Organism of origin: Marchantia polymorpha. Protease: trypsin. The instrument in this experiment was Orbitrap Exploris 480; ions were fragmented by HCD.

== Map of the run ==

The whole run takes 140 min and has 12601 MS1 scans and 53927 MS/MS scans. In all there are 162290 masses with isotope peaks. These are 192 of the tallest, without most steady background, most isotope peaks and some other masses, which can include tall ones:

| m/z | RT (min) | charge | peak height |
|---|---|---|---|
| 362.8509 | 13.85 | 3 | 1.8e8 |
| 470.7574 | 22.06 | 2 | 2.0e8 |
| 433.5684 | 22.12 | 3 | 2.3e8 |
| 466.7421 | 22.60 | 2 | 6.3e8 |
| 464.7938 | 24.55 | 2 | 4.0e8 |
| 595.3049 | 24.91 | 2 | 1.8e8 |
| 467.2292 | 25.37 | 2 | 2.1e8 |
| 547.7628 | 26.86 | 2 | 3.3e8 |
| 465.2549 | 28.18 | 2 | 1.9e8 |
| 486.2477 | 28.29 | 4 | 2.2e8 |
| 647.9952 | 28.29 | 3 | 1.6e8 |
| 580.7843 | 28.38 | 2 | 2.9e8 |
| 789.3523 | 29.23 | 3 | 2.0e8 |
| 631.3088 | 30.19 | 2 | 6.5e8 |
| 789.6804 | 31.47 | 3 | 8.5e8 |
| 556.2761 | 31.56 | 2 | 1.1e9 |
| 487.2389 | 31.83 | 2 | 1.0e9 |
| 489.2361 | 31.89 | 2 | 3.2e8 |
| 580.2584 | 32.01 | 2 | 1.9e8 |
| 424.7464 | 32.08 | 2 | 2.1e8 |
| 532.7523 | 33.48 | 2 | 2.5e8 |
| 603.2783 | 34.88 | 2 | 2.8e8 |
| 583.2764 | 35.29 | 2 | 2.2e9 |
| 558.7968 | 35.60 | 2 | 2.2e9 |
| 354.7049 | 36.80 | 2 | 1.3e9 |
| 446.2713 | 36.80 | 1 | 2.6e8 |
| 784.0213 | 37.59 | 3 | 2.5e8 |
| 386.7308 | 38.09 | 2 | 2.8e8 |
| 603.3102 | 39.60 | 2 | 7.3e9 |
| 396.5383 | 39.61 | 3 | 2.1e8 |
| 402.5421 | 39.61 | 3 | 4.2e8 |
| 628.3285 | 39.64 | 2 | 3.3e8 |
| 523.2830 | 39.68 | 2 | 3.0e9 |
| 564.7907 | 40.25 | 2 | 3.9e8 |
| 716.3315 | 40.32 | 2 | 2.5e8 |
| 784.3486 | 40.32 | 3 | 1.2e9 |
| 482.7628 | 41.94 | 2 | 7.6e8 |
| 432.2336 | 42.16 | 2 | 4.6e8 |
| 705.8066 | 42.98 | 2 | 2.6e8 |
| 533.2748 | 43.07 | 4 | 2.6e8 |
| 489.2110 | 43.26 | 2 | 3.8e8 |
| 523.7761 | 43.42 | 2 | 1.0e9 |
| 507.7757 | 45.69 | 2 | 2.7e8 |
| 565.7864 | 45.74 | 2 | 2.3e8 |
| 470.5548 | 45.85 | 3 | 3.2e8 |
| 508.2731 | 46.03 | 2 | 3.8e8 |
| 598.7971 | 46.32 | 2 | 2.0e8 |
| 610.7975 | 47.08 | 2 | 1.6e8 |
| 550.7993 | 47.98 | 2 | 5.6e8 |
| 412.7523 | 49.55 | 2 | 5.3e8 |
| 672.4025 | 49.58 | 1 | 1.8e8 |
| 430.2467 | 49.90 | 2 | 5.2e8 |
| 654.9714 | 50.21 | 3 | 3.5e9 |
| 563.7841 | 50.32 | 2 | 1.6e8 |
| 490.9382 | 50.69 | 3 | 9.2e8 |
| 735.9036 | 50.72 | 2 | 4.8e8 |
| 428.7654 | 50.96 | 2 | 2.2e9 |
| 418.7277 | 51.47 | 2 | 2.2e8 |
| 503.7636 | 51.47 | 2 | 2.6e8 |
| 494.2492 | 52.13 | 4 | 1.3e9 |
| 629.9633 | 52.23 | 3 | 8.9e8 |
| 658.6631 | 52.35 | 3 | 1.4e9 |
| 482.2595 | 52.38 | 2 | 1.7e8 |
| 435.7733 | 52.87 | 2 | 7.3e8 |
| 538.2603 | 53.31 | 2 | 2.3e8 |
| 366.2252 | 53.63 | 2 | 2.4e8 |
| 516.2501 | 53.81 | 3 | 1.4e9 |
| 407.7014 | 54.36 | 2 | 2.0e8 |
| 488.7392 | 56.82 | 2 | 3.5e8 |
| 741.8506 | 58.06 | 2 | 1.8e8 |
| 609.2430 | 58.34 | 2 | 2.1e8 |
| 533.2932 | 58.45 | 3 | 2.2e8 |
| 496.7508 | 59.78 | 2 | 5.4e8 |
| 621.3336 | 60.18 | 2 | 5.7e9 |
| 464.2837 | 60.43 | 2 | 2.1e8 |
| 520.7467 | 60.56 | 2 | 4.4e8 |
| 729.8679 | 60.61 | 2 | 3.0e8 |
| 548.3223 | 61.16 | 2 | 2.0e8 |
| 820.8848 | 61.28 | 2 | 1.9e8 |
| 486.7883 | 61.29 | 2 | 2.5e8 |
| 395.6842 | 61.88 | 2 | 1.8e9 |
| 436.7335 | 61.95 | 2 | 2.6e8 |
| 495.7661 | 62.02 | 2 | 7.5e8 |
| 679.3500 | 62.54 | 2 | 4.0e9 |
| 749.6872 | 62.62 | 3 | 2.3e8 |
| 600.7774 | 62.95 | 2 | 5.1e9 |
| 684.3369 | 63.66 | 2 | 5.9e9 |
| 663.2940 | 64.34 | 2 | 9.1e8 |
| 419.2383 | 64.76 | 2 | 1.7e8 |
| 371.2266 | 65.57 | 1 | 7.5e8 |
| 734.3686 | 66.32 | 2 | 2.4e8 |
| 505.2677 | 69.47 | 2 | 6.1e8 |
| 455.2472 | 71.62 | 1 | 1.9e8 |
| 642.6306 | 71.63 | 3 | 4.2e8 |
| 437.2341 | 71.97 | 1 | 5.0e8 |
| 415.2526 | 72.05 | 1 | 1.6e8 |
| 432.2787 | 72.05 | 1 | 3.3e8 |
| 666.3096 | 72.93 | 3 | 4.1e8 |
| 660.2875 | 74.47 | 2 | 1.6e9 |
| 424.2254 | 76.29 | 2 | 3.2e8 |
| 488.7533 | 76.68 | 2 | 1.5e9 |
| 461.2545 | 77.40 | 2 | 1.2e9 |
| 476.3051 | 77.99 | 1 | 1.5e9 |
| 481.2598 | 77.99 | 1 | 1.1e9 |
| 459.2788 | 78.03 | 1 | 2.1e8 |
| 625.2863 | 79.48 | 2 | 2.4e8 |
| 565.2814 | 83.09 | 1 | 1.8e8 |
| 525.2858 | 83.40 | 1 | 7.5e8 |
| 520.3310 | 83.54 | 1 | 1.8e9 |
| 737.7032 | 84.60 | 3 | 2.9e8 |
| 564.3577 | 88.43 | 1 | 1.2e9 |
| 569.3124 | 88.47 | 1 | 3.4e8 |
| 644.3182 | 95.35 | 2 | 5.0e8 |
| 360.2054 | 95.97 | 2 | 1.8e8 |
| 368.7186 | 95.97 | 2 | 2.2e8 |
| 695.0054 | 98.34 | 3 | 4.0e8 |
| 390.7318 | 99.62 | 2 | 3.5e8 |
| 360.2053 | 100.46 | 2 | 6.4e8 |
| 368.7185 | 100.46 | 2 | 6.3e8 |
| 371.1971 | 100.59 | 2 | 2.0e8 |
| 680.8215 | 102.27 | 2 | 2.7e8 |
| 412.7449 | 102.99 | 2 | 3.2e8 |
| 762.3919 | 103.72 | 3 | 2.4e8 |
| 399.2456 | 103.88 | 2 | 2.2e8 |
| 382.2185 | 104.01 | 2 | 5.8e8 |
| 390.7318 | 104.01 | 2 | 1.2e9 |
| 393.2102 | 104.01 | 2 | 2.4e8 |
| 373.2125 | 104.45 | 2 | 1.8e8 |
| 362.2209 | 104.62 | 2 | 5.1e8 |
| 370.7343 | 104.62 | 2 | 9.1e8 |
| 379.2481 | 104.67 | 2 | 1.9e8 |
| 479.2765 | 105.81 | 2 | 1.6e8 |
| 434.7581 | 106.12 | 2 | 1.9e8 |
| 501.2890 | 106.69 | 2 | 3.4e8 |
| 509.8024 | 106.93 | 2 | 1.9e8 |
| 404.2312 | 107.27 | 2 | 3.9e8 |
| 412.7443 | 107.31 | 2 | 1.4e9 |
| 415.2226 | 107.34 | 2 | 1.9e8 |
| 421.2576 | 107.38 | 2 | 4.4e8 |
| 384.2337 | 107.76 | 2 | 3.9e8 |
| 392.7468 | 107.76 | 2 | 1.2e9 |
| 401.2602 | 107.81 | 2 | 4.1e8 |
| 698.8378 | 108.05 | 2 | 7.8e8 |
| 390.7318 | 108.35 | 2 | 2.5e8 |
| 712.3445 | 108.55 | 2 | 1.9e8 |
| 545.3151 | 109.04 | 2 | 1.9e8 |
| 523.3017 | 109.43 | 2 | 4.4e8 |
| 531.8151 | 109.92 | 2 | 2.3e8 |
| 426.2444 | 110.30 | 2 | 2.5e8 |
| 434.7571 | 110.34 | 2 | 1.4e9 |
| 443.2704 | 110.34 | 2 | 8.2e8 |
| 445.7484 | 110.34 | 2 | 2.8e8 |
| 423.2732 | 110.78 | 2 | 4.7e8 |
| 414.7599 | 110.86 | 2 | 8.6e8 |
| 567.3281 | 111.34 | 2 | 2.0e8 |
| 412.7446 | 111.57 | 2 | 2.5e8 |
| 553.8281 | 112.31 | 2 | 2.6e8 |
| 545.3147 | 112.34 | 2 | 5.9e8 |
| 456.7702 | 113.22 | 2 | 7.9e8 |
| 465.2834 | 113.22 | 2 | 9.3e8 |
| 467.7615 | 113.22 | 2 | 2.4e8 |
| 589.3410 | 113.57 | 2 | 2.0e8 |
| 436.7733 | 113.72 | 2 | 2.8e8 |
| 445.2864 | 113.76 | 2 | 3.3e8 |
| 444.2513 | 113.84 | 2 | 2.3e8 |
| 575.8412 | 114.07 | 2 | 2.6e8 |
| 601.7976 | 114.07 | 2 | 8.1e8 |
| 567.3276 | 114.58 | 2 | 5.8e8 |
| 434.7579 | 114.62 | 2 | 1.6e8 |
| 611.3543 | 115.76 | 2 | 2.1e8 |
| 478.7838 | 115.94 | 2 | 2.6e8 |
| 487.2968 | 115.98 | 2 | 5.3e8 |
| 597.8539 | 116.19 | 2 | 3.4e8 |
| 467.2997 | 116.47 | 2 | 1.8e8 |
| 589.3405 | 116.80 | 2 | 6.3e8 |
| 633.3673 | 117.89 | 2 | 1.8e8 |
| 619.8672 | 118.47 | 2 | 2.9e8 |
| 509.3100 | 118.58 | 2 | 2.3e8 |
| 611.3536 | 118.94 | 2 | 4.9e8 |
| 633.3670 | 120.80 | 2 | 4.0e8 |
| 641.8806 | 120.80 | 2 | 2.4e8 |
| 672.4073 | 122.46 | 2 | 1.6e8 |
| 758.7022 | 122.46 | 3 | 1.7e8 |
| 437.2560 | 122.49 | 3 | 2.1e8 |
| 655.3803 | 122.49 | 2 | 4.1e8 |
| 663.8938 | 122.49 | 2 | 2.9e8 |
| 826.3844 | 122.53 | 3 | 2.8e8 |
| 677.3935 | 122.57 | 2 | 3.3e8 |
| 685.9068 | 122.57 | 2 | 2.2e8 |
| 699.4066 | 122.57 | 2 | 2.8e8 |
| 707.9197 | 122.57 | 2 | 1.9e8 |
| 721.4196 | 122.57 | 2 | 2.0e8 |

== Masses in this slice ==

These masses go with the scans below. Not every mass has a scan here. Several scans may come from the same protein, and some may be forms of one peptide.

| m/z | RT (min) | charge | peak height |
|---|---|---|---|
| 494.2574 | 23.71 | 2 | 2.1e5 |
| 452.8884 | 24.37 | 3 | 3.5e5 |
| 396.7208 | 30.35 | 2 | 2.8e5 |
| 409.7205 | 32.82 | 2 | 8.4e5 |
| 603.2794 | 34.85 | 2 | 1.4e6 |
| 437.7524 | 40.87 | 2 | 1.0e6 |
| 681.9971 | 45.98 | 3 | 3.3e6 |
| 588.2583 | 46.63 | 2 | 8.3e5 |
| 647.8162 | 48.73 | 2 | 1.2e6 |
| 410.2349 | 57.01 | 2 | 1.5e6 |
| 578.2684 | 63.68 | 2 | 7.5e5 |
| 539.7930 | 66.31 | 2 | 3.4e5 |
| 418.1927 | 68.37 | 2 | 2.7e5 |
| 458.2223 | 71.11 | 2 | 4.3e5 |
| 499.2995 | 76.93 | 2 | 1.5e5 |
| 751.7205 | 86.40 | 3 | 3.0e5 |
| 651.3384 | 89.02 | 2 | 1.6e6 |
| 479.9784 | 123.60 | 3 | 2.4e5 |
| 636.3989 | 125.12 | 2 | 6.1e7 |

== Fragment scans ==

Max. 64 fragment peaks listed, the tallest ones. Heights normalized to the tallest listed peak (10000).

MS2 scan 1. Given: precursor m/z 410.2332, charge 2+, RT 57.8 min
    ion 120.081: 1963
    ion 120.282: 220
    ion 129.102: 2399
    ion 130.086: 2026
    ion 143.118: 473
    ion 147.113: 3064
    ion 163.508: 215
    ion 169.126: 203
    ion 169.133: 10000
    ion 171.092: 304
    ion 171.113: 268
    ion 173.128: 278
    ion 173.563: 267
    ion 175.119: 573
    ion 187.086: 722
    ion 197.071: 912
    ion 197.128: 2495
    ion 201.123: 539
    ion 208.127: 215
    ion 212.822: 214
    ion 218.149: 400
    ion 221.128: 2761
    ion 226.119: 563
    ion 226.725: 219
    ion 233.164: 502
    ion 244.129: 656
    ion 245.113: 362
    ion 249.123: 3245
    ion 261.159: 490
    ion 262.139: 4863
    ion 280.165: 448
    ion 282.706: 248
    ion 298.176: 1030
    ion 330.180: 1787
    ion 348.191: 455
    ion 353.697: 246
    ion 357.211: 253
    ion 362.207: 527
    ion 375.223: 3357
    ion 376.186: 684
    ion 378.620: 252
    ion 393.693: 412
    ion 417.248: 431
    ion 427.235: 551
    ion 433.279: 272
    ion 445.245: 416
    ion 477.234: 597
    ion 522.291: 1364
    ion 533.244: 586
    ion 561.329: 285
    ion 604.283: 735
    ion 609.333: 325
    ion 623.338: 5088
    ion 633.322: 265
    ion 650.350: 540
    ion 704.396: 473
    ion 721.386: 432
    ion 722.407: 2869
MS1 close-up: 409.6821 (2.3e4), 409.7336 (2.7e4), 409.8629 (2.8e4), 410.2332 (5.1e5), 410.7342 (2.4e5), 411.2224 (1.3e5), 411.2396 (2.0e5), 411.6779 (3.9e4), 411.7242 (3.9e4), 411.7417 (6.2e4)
Peak annotations:
| m/z | ion |
|---|---|
| 120.081 | immonium F |
| 129.102 | y1-H2O |
| 130.086 | y1-NH3 |
| 147.113 | y1 |
| 169.133 | a2 |
| 173.128 | internal-VT-CO |
| 197.128 | b2 |
| 201.123 | internal-VT |
| 221.128 | internal-TF-CO |
| 233.164 | internal-FL-CO |
| 244.129 | y2-H2O |
| 245.113 | y2-NH3 |
| 249.123 | internal-TF |
| 261.159 | internal-FL |
| 262.139 | y2 |
| 280.165 | b3-H2O |
| 298.176 | b3 |
| 330.180 | internal-VTF-H2O |
| 348.191 | internal-VTF |
| 357.211 | y3-H2O |
| 362.207 | internal-TFL |
| 375.223 | y3 |
| 376.186 | internal-FLD |
| 417.248 | a4 |
| 427.235 | b4-H2O |
| 445.245 | b4 |
| 477.234 | internal-TFLD |
| 522.291 | y4 |
| 623.338 | y5 |
| 704.396 | y6-H2O |
| 722.407 | y6 |
Peptide call: PVTFLDK
How sure: 99%
Alternative assignments: -
From: Ribosomal RNA-processing protein 8 (AXG93_812s1040, A0A176VXR0)

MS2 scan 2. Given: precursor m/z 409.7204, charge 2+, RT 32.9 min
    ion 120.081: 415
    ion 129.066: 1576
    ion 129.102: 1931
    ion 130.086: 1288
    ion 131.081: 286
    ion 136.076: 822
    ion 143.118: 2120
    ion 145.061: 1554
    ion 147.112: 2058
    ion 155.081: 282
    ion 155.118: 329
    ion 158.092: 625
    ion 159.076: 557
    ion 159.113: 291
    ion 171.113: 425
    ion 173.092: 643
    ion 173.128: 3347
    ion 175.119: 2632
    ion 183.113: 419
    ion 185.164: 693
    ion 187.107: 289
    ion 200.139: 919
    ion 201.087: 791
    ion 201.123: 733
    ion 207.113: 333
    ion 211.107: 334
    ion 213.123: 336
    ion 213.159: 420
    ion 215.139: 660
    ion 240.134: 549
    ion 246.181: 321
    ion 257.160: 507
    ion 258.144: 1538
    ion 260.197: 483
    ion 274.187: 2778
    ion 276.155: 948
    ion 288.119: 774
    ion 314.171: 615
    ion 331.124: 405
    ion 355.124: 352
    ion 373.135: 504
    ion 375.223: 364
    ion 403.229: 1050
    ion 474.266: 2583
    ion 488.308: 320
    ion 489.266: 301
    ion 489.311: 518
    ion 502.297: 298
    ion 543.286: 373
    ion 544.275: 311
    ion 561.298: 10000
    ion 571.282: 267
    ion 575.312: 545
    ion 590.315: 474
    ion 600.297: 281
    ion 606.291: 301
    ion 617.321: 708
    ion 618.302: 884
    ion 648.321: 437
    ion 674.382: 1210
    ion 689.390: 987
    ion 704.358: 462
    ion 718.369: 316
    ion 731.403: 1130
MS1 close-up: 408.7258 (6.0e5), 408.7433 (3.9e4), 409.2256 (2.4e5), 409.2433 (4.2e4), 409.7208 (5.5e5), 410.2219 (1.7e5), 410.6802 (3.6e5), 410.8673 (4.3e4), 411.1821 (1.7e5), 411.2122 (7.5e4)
Peak annotations:
| m/z | ion |
|---|---|
| 131.081 | internal-SA-CO |
| 143.118 | internal-GL-CO |
| 145.061 | b2 |
| 158.092 | y1-NH3 |
| 159.076 | internal-SA |
| 171.113 | internal-GL |
| 173.092 | internal-AE-CO |
| 173.128 | internal-LS-CO |
| 175.119 | y1 |
| 183.113 | internal-LS-H2O |
| 201.087 | internal-AE |
| 201.123 | internal-LS |
| 240.134 | b3-H2O |
| 257.160 | y2-NH3 |
| 258.144 | b3 |
| 274.187 | y2 |
| 288.119 | internal-SAE |
| 403.229 | y3 |
| 474.266 | y4 |
| 543.286 | y5-H2O |
| 544.275 | y5-NH3 |
| 561.298 | y5 |
| 674.382 | y6 |
| 731.403 | y7 |
Peptide call: SGLSAEVR
How sure: 99%
Alternative assignments: -
From: Fungal lipase-type domain-containing protein (AXG93_4492s1210, A0A176W5C4)

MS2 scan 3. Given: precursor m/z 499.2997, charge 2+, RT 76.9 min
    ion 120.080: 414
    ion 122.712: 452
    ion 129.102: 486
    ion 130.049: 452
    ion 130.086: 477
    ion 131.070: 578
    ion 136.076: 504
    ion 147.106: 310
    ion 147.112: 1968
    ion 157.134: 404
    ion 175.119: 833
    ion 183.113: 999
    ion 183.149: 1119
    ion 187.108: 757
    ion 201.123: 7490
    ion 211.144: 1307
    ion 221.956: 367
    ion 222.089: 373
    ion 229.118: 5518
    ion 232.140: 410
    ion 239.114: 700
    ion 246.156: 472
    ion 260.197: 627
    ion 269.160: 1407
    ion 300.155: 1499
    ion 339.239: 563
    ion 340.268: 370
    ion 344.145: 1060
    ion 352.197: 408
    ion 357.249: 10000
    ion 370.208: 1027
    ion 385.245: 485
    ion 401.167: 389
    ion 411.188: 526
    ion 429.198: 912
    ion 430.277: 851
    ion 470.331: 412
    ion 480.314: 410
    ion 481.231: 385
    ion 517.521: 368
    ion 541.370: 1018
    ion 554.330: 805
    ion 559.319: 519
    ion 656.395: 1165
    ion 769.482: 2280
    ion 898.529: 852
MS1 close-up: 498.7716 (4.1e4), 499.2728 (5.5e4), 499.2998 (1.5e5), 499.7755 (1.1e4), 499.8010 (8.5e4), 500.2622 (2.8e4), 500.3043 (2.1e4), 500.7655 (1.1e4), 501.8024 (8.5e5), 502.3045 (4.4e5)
Peak annotations:
| m/z | ion |
|---|---|
| 129.102 | y1-H2O |
| 130.086 | y1-NH3 |
| 147.112 | y1 |
| 183.149 | internal-IP-CO |
| 201.123 | a2 |
| 211.144 | internal-IP |
| 229.118 | b2 |
| 260.197 | y2 |
| 300.155 | internal-LDA |
| 339.239 | y3-H2O |
| 357.249 | y3 |
| 385.245 | y7²⁺ |
| 429.198 | internal-ELDA |
| 470.331 | y4 |
| 541.370 | y5 |
| 656.395 | y6 |
| 769.482 | y7 |
| 898.529 | y8 |
Peptide call: VELDAIPLK
How sure: 99%
Alternative assignments: -
From: CNH domain-containing protein (Mp_1g01080, A0AAF6AK69)

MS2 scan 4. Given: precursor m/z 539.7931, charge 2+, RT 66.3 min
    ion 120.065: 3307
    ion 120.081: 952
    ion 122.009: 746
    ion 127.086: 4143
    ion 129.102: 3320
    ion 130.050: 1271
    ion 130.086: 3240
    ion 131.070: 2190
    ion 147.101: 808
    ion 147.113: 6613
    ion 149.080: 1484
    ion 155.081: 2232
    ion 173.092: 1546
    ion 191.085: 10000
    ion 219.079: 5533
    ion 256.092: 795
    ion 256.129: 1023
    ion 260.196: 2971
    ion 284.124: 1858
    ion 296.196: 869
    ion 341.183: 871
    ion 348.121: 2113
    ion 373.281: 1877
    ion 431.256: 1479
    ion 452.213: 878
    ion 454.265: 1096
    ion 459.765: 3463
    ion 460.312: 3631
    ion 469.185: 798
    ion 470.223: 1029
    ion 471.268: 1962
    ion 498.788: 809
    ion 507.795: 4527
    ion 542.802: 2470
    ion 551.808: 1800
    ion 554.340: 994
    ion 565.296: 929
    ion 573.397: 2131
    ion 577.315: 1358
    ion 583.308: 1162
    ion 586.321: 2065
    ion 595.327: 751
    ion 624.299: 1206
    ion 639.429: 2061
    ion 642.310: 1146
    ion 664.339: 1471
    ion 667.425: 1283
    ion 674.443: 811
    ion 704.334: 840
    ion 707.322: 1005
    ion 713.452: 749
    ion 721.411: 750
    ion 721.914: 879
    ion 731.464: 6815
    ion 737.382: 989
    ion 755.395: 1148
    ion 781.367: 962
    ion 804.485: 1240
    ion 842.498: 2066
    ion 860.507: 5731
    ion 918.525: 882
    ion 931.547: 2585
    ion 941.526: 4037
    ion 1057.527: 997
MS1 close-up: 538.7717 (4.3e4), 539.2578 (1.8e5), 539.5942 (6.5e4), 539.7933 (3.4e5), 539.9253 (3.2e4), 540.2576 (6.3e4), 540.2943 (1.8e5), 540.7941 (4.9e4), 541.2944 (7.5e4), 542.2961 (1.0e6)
Peak annotations:
| m/z | ion |
|---|---|
| 129.102 | y1-H2O |
| 130.086 | y1-NH3 |
| 147.113 | y1 |
| 155.081 | b2-CH4SO |
| 191.085 | a2 |
| 219.079 | b2 |
| 260.196 | y2 |
| 284.124 | b3-CH4SO |
| 348.121 | b3 |
| 373.281 | y3 |
| 460.312 | y4 |
| 507.795 | p-CH4SO²⁺ |
| 573.397 | y5 |
| 642.310 | b7-CH4SO |
| 674.443 | y6 |
| 713.452 | y7-H2O |
| 731.464 | y7 |
| 755.395 | b8-CH4SO |
| 842.498 | y8-H2O |
| 860.507 | y8 |
| 931.547 | y9 |
Peptide call: M(ox)AEGTLSLLK
How sure: 99%
Alternative assignments: -
From: ATP phosphoribosyltransferase (AXG93_1468s1020, A0A176W443)

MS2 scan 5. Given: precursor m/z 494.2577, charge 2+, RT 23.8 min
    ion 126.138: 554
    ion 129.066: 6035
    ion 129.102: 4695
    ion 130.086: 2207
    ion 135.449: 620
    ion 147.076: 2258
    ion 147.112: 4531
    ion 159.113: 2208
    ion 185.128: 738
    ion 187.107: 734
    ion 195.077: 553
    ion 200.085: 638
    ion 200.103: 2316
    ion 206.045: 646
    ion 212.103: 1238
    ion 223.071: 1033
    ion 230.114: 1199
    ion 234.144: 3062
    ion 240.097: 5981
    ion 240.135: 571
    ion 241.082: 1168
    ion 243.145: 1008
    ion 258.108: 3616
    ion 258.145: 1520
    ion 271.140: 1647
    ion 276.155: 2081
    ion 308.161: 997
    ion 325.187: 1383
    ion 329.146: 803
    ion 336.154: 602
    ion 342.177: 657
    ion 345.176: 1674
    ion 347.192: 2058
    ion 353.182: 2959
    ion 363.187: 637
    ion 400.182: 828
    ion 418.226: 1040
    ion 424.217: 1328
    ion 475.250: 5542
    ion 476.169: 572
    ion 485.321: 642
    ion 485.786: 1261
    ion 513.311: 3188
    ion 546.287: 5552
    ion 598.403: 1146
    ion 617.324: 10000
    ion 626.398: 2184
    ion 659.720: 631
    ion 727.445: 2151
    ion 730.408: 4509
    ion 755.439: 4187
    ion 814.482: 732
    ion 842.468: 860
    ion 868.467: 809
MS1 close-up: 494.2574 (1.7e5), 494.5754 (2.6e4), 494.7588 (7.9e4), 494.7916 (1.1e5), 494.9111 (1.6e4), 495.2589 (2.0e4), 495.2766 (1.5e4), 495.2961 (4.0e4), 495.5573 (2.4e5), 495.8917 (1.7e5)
Peak annotations:
| m/z | ion |
|---|---|
| 129.066 | internal-AG |
| 129.102 | y1-H2O |
| 130.086 | y1-NH3 |
| 147.112 | y1 |
| 185.128 | internal-IA |
| 200.103 | internal-AAG |
| 230.114 | a2 |
| 240.097 | b2-H2O |
| 241.082 | b2-NH3 |
| 258.108 | b2 |
| 258.145 | y2-H2O |
| 271.140 | internal-AAGA |
| 276.155 | y2 |
| 329.146 | internal-GAAE |
| 347.192 | y3 |
| 353.182 | b3-H2O |
| 418.226 | y4 |
| 424.217 | b4-H2O |
| 475.250 | y5 |
| 546.287 | y6 |
| 617.324 | y7 |
| 730.408 | y8 |
Peptide call: EQIAAGAAEK
How sure: 99%
Alternative assignments: -
From: Ribosomal RNA-processing protein 8 (AXG93_812s1040, A0A176VXR0)

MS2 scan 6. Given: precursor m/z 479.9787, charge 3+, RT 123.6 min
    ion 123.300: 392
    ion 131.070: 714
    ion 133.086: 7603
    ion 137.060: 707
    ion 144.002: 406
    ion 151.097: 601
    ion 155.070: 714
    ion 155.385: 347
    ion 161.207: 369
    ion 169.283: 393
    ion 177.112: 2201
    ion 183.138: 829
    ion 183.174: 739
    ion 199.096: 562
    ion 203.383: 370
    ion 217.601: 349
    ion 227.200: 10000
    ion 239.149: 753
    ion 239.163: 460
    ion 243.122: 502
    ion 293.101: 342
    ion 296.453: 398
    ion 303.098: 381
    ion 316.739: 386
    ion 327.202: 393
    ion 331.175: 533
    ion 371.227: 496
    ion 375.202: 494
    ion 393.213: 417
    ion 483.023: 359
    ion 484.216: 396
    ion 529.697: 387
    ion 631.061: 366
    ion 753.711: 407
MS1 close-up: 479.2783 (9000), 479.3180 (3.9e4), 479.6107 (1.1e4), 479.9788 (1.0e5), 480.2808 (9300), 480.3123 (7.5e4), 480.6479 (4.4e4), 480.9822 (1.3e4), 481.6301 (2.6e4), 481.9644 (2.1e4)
Peak annotations: none
Peptide call: no peptide assigned

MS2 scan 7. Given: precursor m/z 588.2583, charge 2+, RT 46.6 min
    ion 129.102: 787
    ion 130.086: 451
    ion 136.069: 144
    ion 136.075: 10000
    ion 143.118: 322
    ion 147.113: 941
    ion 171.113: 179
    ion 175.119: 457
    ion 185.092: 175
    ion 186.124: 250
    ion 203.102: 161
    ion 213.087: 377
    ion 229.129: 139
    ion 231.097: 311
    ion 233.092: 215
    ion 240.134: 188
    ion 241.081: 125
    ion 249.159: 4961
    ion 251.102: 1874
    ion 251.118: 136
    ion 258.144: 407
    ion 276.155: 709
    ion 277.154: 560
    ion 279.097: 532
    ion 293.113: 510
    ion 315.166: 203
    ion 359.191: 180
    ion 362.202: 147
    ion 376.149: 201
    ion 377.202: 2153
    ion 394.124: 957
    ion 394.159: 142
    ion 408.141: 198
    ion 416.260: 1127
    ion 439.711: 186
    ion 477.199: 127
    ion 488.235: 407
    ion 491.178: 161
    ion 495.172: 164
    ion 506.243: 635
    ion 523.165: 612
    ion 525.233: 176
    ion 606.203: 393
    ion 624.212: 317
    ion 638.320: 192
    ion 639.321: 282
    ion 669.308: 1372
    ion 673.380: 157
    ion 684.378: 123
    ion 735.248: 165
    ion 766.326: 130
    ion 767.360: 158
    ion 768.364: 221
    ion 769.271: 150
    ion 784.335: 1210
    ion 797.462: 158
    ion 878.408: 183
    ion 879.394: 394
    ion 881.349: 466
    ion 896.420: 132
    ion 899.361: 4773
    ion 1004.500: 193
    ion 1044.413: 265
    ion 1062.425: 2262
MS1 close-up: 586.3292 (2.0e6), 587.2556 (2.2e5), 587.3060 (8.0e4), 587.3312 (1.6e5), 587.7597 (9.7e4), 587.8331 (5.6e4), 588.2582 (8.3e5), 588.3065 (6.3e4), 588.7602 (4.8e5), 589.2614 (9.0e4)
Peak annotations:
| m/z | ion |
|---|---|
| 129.102 | y1-H2O |
| 130.086 | y1-NH3 |
| 136.075 | immonium Y |
| 147.113 | y1 |
| 203.102 | internal-ET-CO |
| 213.087 | internal-ET-H2O |
| 231.097 | internal-ET |
| 249.159 | a2 |
| 251.102 | internal-YD-CO |
| 258.144 | y2-H2O |
| 276.155 | y2 |
| 277.154 | b2 |
| 279.097 | internal-YD |
| 293.113 | internal-YE |
| 359.191 | y3-H2O |
| 376.149 | internal-YET-H2O |
| 377.202 | y3 |
| 394.124 | internal-YDD |
| 394.159 | internal-YET |
| 408.141 | internal-DYE |
| 488.235 | y4-H2O |
| 506.243 | y4 |
| 523.165 | internal-DDYE |
| 669.308 | y5 |
| 766.326 | y6-H2O |
| 784.335 | y6 |
| 881.349 | y7-H2O |
| 899.361 | y7 |
| 1044.413 | y8-H2O |
| 1062.425 | y8 |
Peptide call: LYDDYETEK
How sure: 99%
Alternative assignments: -
From: DNA topoisomerase 6 subunit B (TOP6B, A0A176WA82)

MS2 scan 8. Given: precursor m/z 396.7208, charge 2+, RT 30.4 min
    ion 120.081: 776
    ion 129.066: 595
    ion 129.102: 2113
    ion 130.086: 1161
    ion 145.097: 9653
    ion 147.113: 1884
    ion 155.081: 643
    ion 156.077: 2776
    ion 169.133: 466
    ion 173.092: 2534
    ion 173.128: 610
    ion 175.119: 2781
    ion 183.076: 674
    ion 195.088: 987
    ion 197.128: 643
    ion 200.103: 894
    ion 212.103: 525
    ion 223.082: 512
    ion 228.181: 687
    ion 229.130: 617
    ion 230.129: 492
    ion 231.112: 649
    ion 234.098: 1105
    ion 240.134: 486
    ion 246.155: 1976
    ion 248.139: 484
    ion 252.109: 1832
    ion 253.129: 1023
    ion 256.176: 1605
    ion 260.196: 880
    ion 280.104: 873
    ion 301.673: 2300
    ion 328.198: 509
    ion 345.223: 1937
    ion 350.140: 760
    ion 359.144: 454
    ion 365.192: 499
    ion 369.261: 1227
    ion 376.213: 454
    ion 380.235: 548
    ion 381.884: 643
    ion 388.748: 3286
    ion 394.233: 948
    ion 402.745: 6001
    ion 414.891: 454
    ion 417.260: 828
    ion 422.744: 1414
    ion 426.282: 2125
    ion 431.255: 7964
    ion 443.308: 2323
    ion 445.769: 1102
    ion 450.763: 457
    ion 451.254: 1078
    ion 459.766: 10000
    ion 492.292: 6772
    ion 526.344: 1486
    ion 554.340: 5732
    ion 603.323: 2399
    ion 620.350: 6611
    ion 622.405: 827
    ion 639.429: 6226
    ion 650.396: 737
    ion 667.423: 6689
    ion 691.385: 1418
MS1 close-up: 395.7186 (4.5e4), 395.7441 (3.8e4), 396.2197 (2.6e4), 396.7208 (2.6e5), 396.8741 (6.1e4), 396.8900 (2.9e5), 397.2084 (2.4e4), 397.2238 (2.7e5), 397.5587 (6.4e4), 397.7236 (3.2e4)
Peak annotations:
| m/z | ion |
|---|---|
| 120.081 | immonium F |
| 145.097 | a2 |
| 155.081 | b2-H2O |
| 173.092 | b2 |
| 175.119 | y1 |
| 229.130 | y2-NH3 |
| 246.155 | y2 |
| 328.198 | y3-NH3 |
| 345.223 | y3 |
| 492.292 | y4 |
| 603.323 | y5-NH3 |
| 620.350 | y5 |
| 691.385 | y6 |
Peptide call: TAQFVAR
How sure: 99%
Alternative assignments: -
From: Splicing factor 3A subunit 1 (AXG93_4542s1050, A0A176W0I9)

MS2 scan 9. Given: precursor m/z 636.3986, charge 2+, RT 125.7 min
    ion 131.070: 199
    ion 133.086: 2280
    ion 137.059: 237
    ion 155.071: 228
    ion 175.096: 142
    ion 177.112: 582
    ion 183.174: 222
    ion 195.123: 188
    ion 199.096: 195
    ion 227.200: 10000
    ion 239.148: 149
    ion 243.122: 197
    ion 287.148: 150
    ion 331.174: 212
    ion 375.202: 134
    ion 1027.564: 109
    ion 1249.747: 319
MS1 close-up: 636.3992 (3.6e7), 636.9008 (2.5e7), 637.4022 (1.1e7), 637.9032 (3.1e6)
Peak annotations: none
Peptide call: unassigned

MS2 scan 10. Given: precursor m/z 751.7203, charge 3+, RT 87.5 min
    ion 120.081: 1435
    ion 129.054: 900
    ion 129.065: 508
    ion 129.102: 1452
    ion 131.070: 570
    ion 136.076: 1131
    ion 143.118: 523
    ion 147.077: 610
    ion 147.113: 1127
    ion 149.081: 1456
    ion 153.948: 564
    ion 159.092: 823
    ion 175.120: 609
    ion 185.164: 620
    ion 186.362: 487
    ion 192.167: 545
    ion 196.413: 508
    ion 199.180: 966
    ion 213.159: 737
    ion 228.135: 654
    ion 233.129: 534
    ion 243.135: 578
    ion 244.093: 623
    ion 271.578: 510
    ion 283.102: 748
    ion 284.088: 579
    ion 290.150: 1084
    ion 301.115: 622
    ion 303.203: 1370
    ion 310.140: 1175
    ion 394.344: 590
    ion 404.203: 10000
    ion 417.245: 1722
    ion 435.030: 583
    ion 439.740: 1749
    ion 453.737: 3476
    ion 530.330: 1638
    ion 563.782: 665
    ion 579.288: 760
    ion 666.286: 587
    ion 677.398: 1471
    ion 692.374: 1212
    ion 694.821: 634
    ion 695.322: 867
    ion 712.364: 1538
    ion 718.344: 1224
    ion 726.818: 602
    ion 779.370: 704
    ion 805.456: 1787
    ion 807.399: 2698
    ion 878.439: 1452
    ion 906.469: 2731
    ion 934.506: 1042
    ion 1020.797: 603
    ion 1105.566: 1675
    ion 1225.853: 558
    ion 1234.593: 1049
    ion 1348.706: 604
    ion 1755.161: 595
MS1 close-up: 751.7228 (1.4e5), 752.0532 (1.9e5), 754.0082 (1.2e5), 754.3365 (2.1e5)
Peak annotations: none
Peptide call: no confident match

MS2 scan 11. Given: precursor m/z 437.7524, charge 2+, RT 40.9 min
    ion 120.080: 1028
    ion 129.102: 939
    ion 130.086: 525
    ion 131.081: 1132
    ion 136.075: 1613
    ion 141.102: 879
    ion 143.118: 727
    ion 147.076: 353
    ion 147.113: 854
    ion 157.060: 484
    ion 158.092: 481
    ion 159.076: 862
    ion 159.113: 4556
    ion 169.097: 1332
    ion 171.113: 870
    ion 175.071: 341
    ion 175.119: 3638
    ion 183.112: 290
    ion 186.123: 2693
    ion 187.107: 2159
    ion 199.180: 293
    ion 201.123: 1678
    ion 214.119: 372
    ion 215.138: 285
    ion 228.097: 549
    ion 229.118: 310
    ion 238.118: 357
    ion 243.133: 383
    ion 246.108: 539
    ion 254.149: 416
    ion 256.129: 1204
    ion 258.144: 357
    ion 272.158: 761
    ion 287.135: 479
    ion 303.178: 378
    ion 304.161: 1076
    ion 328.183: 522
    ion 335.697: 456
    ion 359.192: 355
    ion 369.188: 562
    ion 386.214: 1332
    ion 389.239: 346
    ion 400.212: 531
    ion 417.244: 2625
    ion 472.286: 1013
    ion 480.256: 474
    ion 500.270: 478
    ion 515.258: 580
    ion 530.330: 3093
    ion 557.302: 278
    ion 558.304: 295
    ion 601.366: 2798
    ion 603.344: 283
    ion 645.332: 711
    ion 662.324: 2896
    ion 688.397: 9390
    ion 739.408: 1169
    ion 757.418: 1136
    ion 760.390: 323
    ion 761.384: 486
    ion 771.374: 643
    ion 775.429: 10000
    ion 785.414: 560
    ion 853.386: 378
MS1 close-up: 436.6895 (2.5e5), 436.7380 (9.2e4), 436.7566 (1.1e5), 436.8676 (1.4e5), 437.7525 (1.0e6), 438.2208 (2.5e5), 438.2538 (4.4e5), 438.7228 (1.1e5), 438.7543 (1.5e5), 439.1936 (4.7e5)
Peak annotations:
| m/z | ion |
|---|---|
| 131.081 | internal-SA-CO |
| 147.076 | internal-SS-CO |
| 157.060 | internal-SS-H2O |
| 158.092 | y1-NH3 |
| 159.076 | internal-SA |
| 159.113 | a2 |
| 169.097 | b2-H2O |
| 175.071 | internal-SS |
| 175.119 | y1 |
| 187.107 | b2 |
| 215.138 | internal-IE-CO |
| 228.097 | internal-SSA-H2O |
| 243.133 | internal-IE |
| 246.108 | internal-SSA |
| 254.149 | internal-SAL-H2O |
| 256.129 | b3-H2O |
| 272.158 | internal-SAL |
| 287.135 | y2-NH3 |
| 304.161 | y2 |
| 335.697 | y6-H2O²⁺ |
| 359.192 | internal-SSAL |
| 417.244 | y3 |
| 530.330 | y4 |
| 601.366 | y5 |
| 688.397 | y6 |
| 757.418 | y7-H2O |
| 775.429 | y7 |
Peptide call: VSSALIER
How sure: 99%
Alternative assignments: -
From: Mitochondrial proton/calcium exchanger protein (AXG93_669s1370, A0A176WA78)

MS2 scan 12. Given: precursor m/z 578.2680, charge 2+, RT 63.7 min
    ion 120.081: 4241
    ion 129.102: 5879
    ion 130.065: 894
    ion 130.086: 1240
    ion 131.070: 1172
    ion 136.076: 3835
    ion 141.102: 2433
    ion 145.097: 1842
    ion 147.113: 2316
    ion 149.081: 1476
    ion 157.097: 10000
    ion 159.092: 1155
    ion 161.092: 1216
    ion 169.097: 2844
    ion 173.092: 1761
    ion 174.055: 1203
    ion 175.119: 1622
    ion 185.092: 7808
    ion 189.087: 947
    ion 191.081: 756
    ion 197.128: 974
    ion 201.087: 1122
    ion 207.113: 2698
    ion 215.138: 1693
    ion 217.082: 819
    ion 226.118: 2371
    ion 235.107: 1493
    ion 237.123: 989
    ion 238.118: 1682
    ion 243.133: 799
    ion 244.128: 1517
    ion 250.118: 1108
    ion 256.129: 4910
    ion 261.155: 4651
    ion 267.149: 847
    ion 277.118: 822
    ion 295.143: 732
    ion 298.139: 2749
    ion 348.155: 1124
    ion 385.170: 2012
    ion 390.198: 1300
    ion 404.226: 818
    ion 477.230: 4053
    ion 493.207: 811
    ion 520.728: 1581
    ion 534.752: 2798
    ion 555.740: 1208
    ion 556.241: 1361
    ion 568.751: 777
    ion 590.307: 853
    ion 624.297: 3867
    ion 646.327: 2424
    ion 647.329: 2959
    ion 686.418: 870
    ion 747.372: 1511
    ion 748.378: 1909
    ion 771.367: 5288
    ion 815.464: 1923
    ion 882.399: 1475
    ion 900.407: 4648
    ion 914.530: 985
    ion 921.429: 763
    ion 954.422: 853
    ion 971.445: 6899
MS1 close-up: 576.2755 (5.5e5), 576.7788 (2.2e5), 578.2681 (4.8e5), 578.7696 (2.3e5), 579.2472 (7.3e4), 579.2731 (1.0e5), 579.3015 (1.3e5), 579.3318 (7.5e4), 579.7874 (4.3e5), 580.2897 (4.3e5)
Peak annotations:
| m/z | ion |
|---|---|
| 120.081 | immonium F |
| 129.102 | y1-H2O |
| 130.086 | y1-NH3 |
| 141.102 | internal-PA-CO |
| 147.113 | y1 |
| 157.097 | a2 |
| 169.097 | internal-PA |
| 173.092 | internal-AE-CO |
| 185.092 | b2 |
| 189.087 | internal-SE-CO |
| 201.087 | internal-AE |
| 207.113 | internal-FS-CO |
| 217.082 | internal-SE |
| 235.107 | internal-FS |
| 238.118 | b3-H2O |
| 244.128 | y2-NH3 |
| 256.129 | b3 |
| 261.155 | y2 |
| 267.149 | internal-FF-CO |
| 277.118 | internal-EF |
| 295.143 | internal-FF |
| 298.139 | internal-PAE |
| 348.155 | internal-AEF |
| 385.170 | b4 |
| 390.198 | y3 |
| 477.230 | y4 |
| 534.752 | y9²⁺ |
| 624.297 | y5 |
| 771.367 | y6 |
| 882.399 | y7-H2O |
| 900.407 | y7 |
| 954.422 | y8-NH3 |
| 971.445 | y8 |
Peptide call: SPAEFFSENK
How sure: 99%
Alternative assignments: -
From: DNA topoisomerase 6 subunit B (TOP6B, A0A176WA82)

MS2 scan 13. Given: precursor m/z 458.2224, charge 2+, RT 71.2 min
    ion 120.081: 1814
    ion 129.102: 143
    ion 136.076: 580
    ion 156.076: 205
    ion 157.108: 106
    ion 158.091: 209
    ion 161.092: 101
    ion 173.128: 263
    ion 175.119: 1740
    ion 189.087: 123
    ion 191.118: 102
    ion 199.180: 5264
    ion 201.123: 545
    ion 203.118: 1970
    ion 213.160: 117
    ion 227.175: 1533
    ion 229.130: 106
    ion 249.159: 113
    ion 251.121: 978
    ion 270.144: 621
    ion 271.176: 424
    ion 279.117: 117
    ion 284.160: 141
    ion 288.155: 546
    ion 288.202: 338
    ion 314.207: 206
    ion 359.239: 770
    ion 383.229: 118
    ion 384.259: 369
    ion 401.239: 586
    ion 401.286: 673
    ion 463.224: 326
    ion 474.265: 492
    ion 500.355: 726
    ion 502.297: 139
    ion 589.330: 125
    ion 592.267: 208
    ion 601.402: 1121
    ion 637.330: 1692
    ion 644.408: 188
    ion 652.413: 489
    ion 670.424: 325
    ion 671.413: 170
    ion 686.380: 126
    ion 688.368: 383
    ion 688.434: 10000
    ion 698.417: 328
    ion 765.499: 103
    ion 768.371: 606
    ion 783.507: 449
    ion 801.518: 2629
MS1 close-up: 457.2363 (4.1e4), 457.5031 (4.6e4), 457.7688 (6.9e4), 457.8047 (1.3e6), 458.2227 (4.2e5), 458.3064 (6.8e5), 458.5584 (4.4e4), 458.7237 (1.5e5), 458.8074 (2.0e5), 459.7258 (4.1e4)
Peak annotations:
| m/z | ion |
|---|---|
| 120.081 | immonium F |
| 136.076 | immonium Y |
| 157.108 | y1-H2O |
| 158.091 | y1-NH3 |
| 175.119 | y1 |
| 229.130 | y2-NH3 |
| 251.121 | a2 |
| 279.117 | b2 |
| 359.239 | y3 |
| 474.265 | y4 |
| 637.330 | y5 |
| 768.371 | y6 |
Peptide call: FMYDLAR
How sure: 98%
Alternative assignments: -
From: Fungal lipase-type domain-containing protein (AXG93_4492s1210, A0A176W5C4)
Another precursor seems to contribute: ILSTVLIR [z=2] - b2 227.175, y2 288.202, b3 314.207, y3 401.286, y4 500.355, y5 601.402, y6 688.434, y7 801.518

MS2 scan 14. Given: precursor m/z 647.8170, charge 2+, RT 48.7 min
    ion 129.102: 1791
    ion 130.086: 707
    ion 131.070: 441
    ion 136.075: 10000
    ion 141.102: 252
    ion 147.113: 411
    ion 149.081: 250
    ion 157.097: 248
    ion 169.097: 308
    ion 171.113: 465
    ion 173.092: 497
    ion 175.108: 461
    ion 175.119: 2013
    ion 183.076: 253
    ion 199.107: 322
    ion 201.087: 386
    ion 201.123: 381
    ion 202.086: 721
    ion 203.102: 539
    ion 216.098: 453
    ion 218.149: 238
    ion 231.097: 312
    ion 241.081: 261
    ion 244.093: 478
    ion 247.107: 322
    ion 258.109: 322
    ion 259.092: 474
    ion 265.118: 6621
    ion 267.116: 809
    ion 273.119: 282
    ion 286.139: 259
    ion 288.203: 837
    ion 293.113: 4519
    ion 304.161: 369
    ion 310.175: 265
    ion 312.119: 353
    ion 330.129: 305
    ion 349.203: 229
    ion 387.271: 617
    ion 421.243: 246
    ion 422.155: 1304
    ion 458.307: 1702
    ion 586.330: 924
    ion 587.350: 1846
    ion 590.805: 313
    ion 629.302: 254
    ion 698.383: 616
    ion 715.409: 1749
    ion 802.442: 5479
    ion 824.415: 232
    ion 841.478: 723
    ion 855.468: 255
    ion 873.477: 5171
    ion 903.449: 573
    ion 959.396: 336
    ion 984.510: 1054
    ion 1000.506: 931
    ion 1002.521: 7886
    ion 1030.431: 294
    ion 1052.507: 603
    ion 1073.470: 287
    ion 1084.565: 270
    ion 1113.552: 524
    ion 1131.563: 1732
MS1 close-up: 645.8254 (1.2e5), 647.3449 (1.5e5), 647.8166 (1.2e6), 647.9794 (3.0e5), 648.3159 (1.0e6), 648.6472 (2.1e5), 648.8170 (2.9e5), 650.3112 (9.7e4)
Peak annotations:
| m/z | ion |
|---|---|
| 136.075 | immonium Y |
| 171.113 | internal-AV |
| 173.092 | internal-EA-CO |
| 175.119 | y1 |
| 183.076 | internal-EA-H2O |
| 201.087 | internal-EA |
| 216.098 | internal-SQ |
| 231.097 | internal-EE-CO |
| 241.081 | internal-EE-H2O |
| 258.109 | internal-QE |
| 259.092 | internal-EE |
| 265.118 | a2 |
| 288.203 | y2 |
| 293.113 | b2 |
| 312.119 | internal-EEA-H2O |
| 330.129 | internal-EEA |
| 349.203 | y6-H2O²⁺ |
| 387.271 | y3 |
| 422.155 | b3 |
| 458.307 | y4 |
| 587.350 | y5 |
| 698.383 | y6-NH3 |
| 715.409 | y6 |
| 802.442 | y7 |
| 855.468 | y8-H2O |
| 873.477 | y8 |
| 984.510 | y9-H2O |
| 1002.521 | y9 |
| 1113.552 | y10-H2O |
| 1131.563 | y10 |
Peptide call: YEEASQEAVLR
How sure: 99%
Alternative assignments: -
From: PSP proline-rich domain-containing protein (AXG93_2145s1220, A0A176VZJ5)

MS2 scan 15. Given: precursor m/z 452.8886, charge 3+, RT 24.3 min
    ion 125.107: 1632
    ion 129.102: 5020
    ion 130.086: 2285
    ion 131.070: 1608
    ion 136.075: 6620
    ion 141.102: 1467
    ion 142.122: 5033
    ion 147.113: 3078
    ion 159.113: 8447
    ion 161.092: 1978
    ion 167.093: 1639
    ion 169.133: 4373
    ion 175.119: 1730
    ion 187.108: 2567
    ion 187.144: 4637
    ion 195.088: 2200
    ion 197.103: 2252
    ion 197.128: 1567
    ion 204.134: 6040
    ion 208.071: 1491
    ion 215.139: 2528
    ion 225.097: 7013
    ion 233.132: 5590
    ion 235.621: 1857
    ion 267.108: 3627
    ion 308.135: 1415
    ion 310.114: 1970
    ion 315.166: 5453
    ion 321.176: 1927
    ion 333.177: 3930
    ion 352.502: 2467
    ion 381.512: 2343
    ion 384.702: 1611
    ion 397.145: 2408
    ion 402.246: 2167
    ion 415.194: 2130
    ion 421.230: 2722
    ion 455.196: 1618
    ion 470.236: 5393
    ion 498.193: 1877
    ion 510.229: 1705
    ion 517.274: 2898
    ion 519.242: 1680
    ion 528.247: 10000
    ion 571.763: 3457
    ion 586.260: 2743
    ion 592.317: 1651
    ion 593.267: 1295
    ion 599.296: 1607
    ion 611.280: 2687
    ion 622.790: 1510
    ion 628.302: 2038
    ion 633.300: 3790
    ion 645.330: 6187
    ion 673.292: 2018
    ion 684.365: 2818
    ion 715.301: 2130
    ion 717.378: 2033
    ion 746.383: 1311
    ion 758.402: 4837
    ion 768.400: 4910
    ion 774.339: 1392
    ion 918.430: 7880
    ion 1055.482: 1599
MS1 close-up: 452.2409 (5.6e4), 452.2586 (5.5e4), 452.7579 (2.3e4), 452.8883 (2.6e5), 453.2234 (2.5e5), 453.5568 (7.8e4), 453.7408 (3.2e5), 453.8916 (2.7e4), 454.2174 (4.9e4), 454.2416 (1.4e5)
Peak annotations:
| m/z | ion |
|---|---|
| 129.102 | y1-H2O |
| 130.086 | y1-NH3 |
| 136.075 | immonium Y |
| 147.113 | y1 |
| 167.093 | y3²⁺ |
| 187.108 | y2-NH3 |
| 187.144 | a2 |
| 195.088 | internal-HG |
| 197.103 | internal-SH-CO |
| 197.128 | b2-H2O |
| 204.134 | y2 |
| 215.139 | b2 |
| 225.097 | internal-SH |
| 235.621 | y4²⁺ |
| 267.108 | internal-HE |
| 310.114 | internal-HGD |
| 315.166 | y3-H2O |
| 333.177 | y3 |
| 352.502 | y9³⁺ |
| 381.512 | y10³⁺ |
| 397.145 | internal-SHGD |
| 415.194 | y11³⁺ |
| 470.236 | y4 |
| 519.242 | y9-H2O²⁺ |
| 528.247 | y9²⁺ |
| 571.763 | y10²⁺ |
| 593.267 | b6-H2O |
| 611.280 | b6 |
| 633.300 | y5 |
| 746.383 | y6 |
| 918.430 | y8 |
| 1055.482 | y9 |
Peptide call: LTSHGDLYHEGK
How sure: 99%
Alternative assignments: -
From: PSP proline-rich domain-containing protein (AXG93_2145s1220, A0A176VZJ5)

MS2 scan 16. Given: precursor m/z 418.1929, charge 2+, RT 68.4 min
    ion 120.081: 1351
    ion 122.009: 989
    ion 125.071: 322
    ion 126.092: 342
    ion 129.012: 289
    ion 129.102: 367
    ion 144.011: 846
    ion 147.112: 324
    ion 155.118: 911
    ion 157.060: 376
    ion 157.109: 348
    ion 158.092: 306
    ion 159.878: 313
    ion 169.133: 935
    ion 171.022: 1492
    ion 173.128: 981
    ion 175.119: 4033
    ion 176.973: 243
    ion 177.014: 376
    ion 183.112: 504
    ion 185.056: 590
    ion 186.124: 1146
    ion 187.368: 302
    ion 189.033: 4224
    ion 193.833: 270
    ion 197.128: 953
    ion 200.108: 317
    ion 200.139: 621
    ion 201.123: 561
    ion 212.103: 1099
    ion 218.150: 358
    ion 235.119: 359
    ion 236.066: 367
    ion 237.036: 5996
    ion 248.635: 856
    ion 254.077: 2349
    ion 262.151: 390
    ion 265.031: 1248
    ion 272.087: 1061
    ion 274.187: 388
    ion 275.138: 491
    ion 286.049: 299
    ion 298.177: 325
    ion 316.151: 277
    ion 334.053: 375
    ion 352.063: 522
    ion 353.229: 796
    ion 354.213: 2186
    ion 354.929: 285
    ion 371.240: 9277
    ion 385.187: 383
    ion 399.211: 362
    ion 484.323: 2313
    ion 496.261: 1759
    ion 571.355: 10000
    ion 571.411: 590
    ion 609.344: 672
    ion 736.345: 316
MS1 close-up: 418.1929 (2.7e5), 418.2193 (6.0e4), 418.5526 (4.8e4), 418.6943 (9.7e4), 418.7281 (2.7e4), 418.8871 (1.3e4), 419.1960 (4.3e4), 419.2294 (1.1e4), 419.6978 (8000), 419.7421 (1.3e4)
Peak annotations:
| m/z | ion |
|---|---|
| 157.109 | y1-H2O |
| 158.092 | y1-NH3 |
| 169.133 | internal-PV-CO |
| 173.128 | internal-SL-CO |
| 175.119 | y1 |
| 183.112 | internal-SL-H2O |
| 197.128 | internal-PV |
| 201.123 | internal-SL |
| 237.036 | a2 |
| 265.031 | b2 |
| 274.187 | y2 |
| 298.177 | internal-SLP |
| 334.053 | b3-H2O |
| 352.063 | b3 |
| 353.229 | y3-H2O |
| 354.213 | y3-NH3 |
| 371.240 | y3 |
| 484.323 | y4 |
| 571.355 | y5 |
Peptide call: DC(mmts)SLPVR
How sure: 99%
Alternative assignments: -
From: ATP phosphoribosyltransferase (AXG93_1468s1020, A0A176W443)

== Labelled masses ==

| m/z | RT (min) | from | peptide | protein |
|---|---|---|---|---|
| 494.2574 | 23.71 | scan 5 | EQIAAGAAEK | Ribosomal RNA-processing protein 8 (A0A176VXR0) |
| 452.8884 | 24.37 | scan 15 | LTSHGDLYHEGK | PSP proline-rich domain-containing protein (A0A176VZJ5) |
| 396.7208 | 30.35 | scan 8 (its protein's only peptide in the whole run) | TAQFVAR | Splicing factor 3A subunit 1 (A0A176W0I9) (rests on one peptide) |
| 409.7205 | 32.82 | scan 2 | SGLSAEVR | Fungal lipase-type domain-containing protein (A0A176W5C4) |
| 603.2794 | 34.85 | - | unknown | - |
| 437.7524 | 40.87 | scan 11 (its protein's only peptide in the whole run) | VSSALIER | Mitochondrial proton/calcium exchanger protein (A0A176WA78) (rests on one peptide) |
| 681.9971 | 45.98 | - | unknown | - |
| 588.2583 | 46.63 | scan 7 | LYDDYETEK | TOP6B |
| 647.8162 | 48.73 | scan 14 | YEEASQEAVLR | PSP proline-rich domain-containing protein (A0A176VZJ5) |
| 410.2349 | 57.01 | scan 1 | PVTFLDK | Ribosomal RNA-processing protein 8 (A0A176VXR0) |
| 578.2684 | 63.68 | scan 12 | SPAEFFSENK | TOP6B |
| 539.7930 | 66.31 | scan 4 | M(ox)AEGTLSLLK | ATP phosphoribosyltransferase (A0A176W443) |
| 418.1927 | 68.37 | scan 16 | DC(mmts)SLPVR | ATP phosphoribosyltransferase (A0A176W443) |
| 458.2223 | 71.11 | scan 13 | FMYDLAR | Fungal lipase-type domain-containing protein (A0A176W5C4) |
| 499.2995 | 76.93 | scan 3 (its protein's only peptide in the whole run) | VELDAIPLK | CNH domain-containing protein (A0AAF6AK69) (rests on one peptide) |
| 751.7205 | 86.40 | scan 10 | unknown | - |
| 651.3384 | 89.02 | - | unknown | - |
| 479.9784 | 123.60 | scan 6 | unknown | - |
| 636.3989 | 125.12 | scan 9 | probably a PEG-type polymer or detergent, one of a series 44.026 Da apart in neutral mass | - |

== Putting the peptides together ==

- Scans 1 and 5: 2 peptides of Ribosomal RNA-processing protein 8 (AXG93_812s1040, A0A176VXR0). These scans cover residues 23-32 and 153-159 of its 398 residues.
- Scans 2 and 13: 2 peptides of Fungal lipase-type domain-containing protein (AXG93_4492s1210, A0A176W5C4). These scans cover residues 26-32 and 294-301 of its 573 residues.
- Scans 4 and 16: 2 peptides of ATP phosphoribosyltransferase (AXG93_1468s1020, A0A176W443). These scans cover residues 90-99 and 119-125 of its 461 residues.
- Scans 7 and 12: 2 peptides of DNA topoisomerase 6 subunit B (TOP6B, A0A176WA82). These scans cover residues 25-34 and 108-116 of its 689 residues.
- Scans 14 and 15: 2 peptides of PSP proline-rich domain-containing protein (AXG93_2145s1220, A0A176VZJ5). These scans cover residues 448-459 and 700-710 of its 746 residues.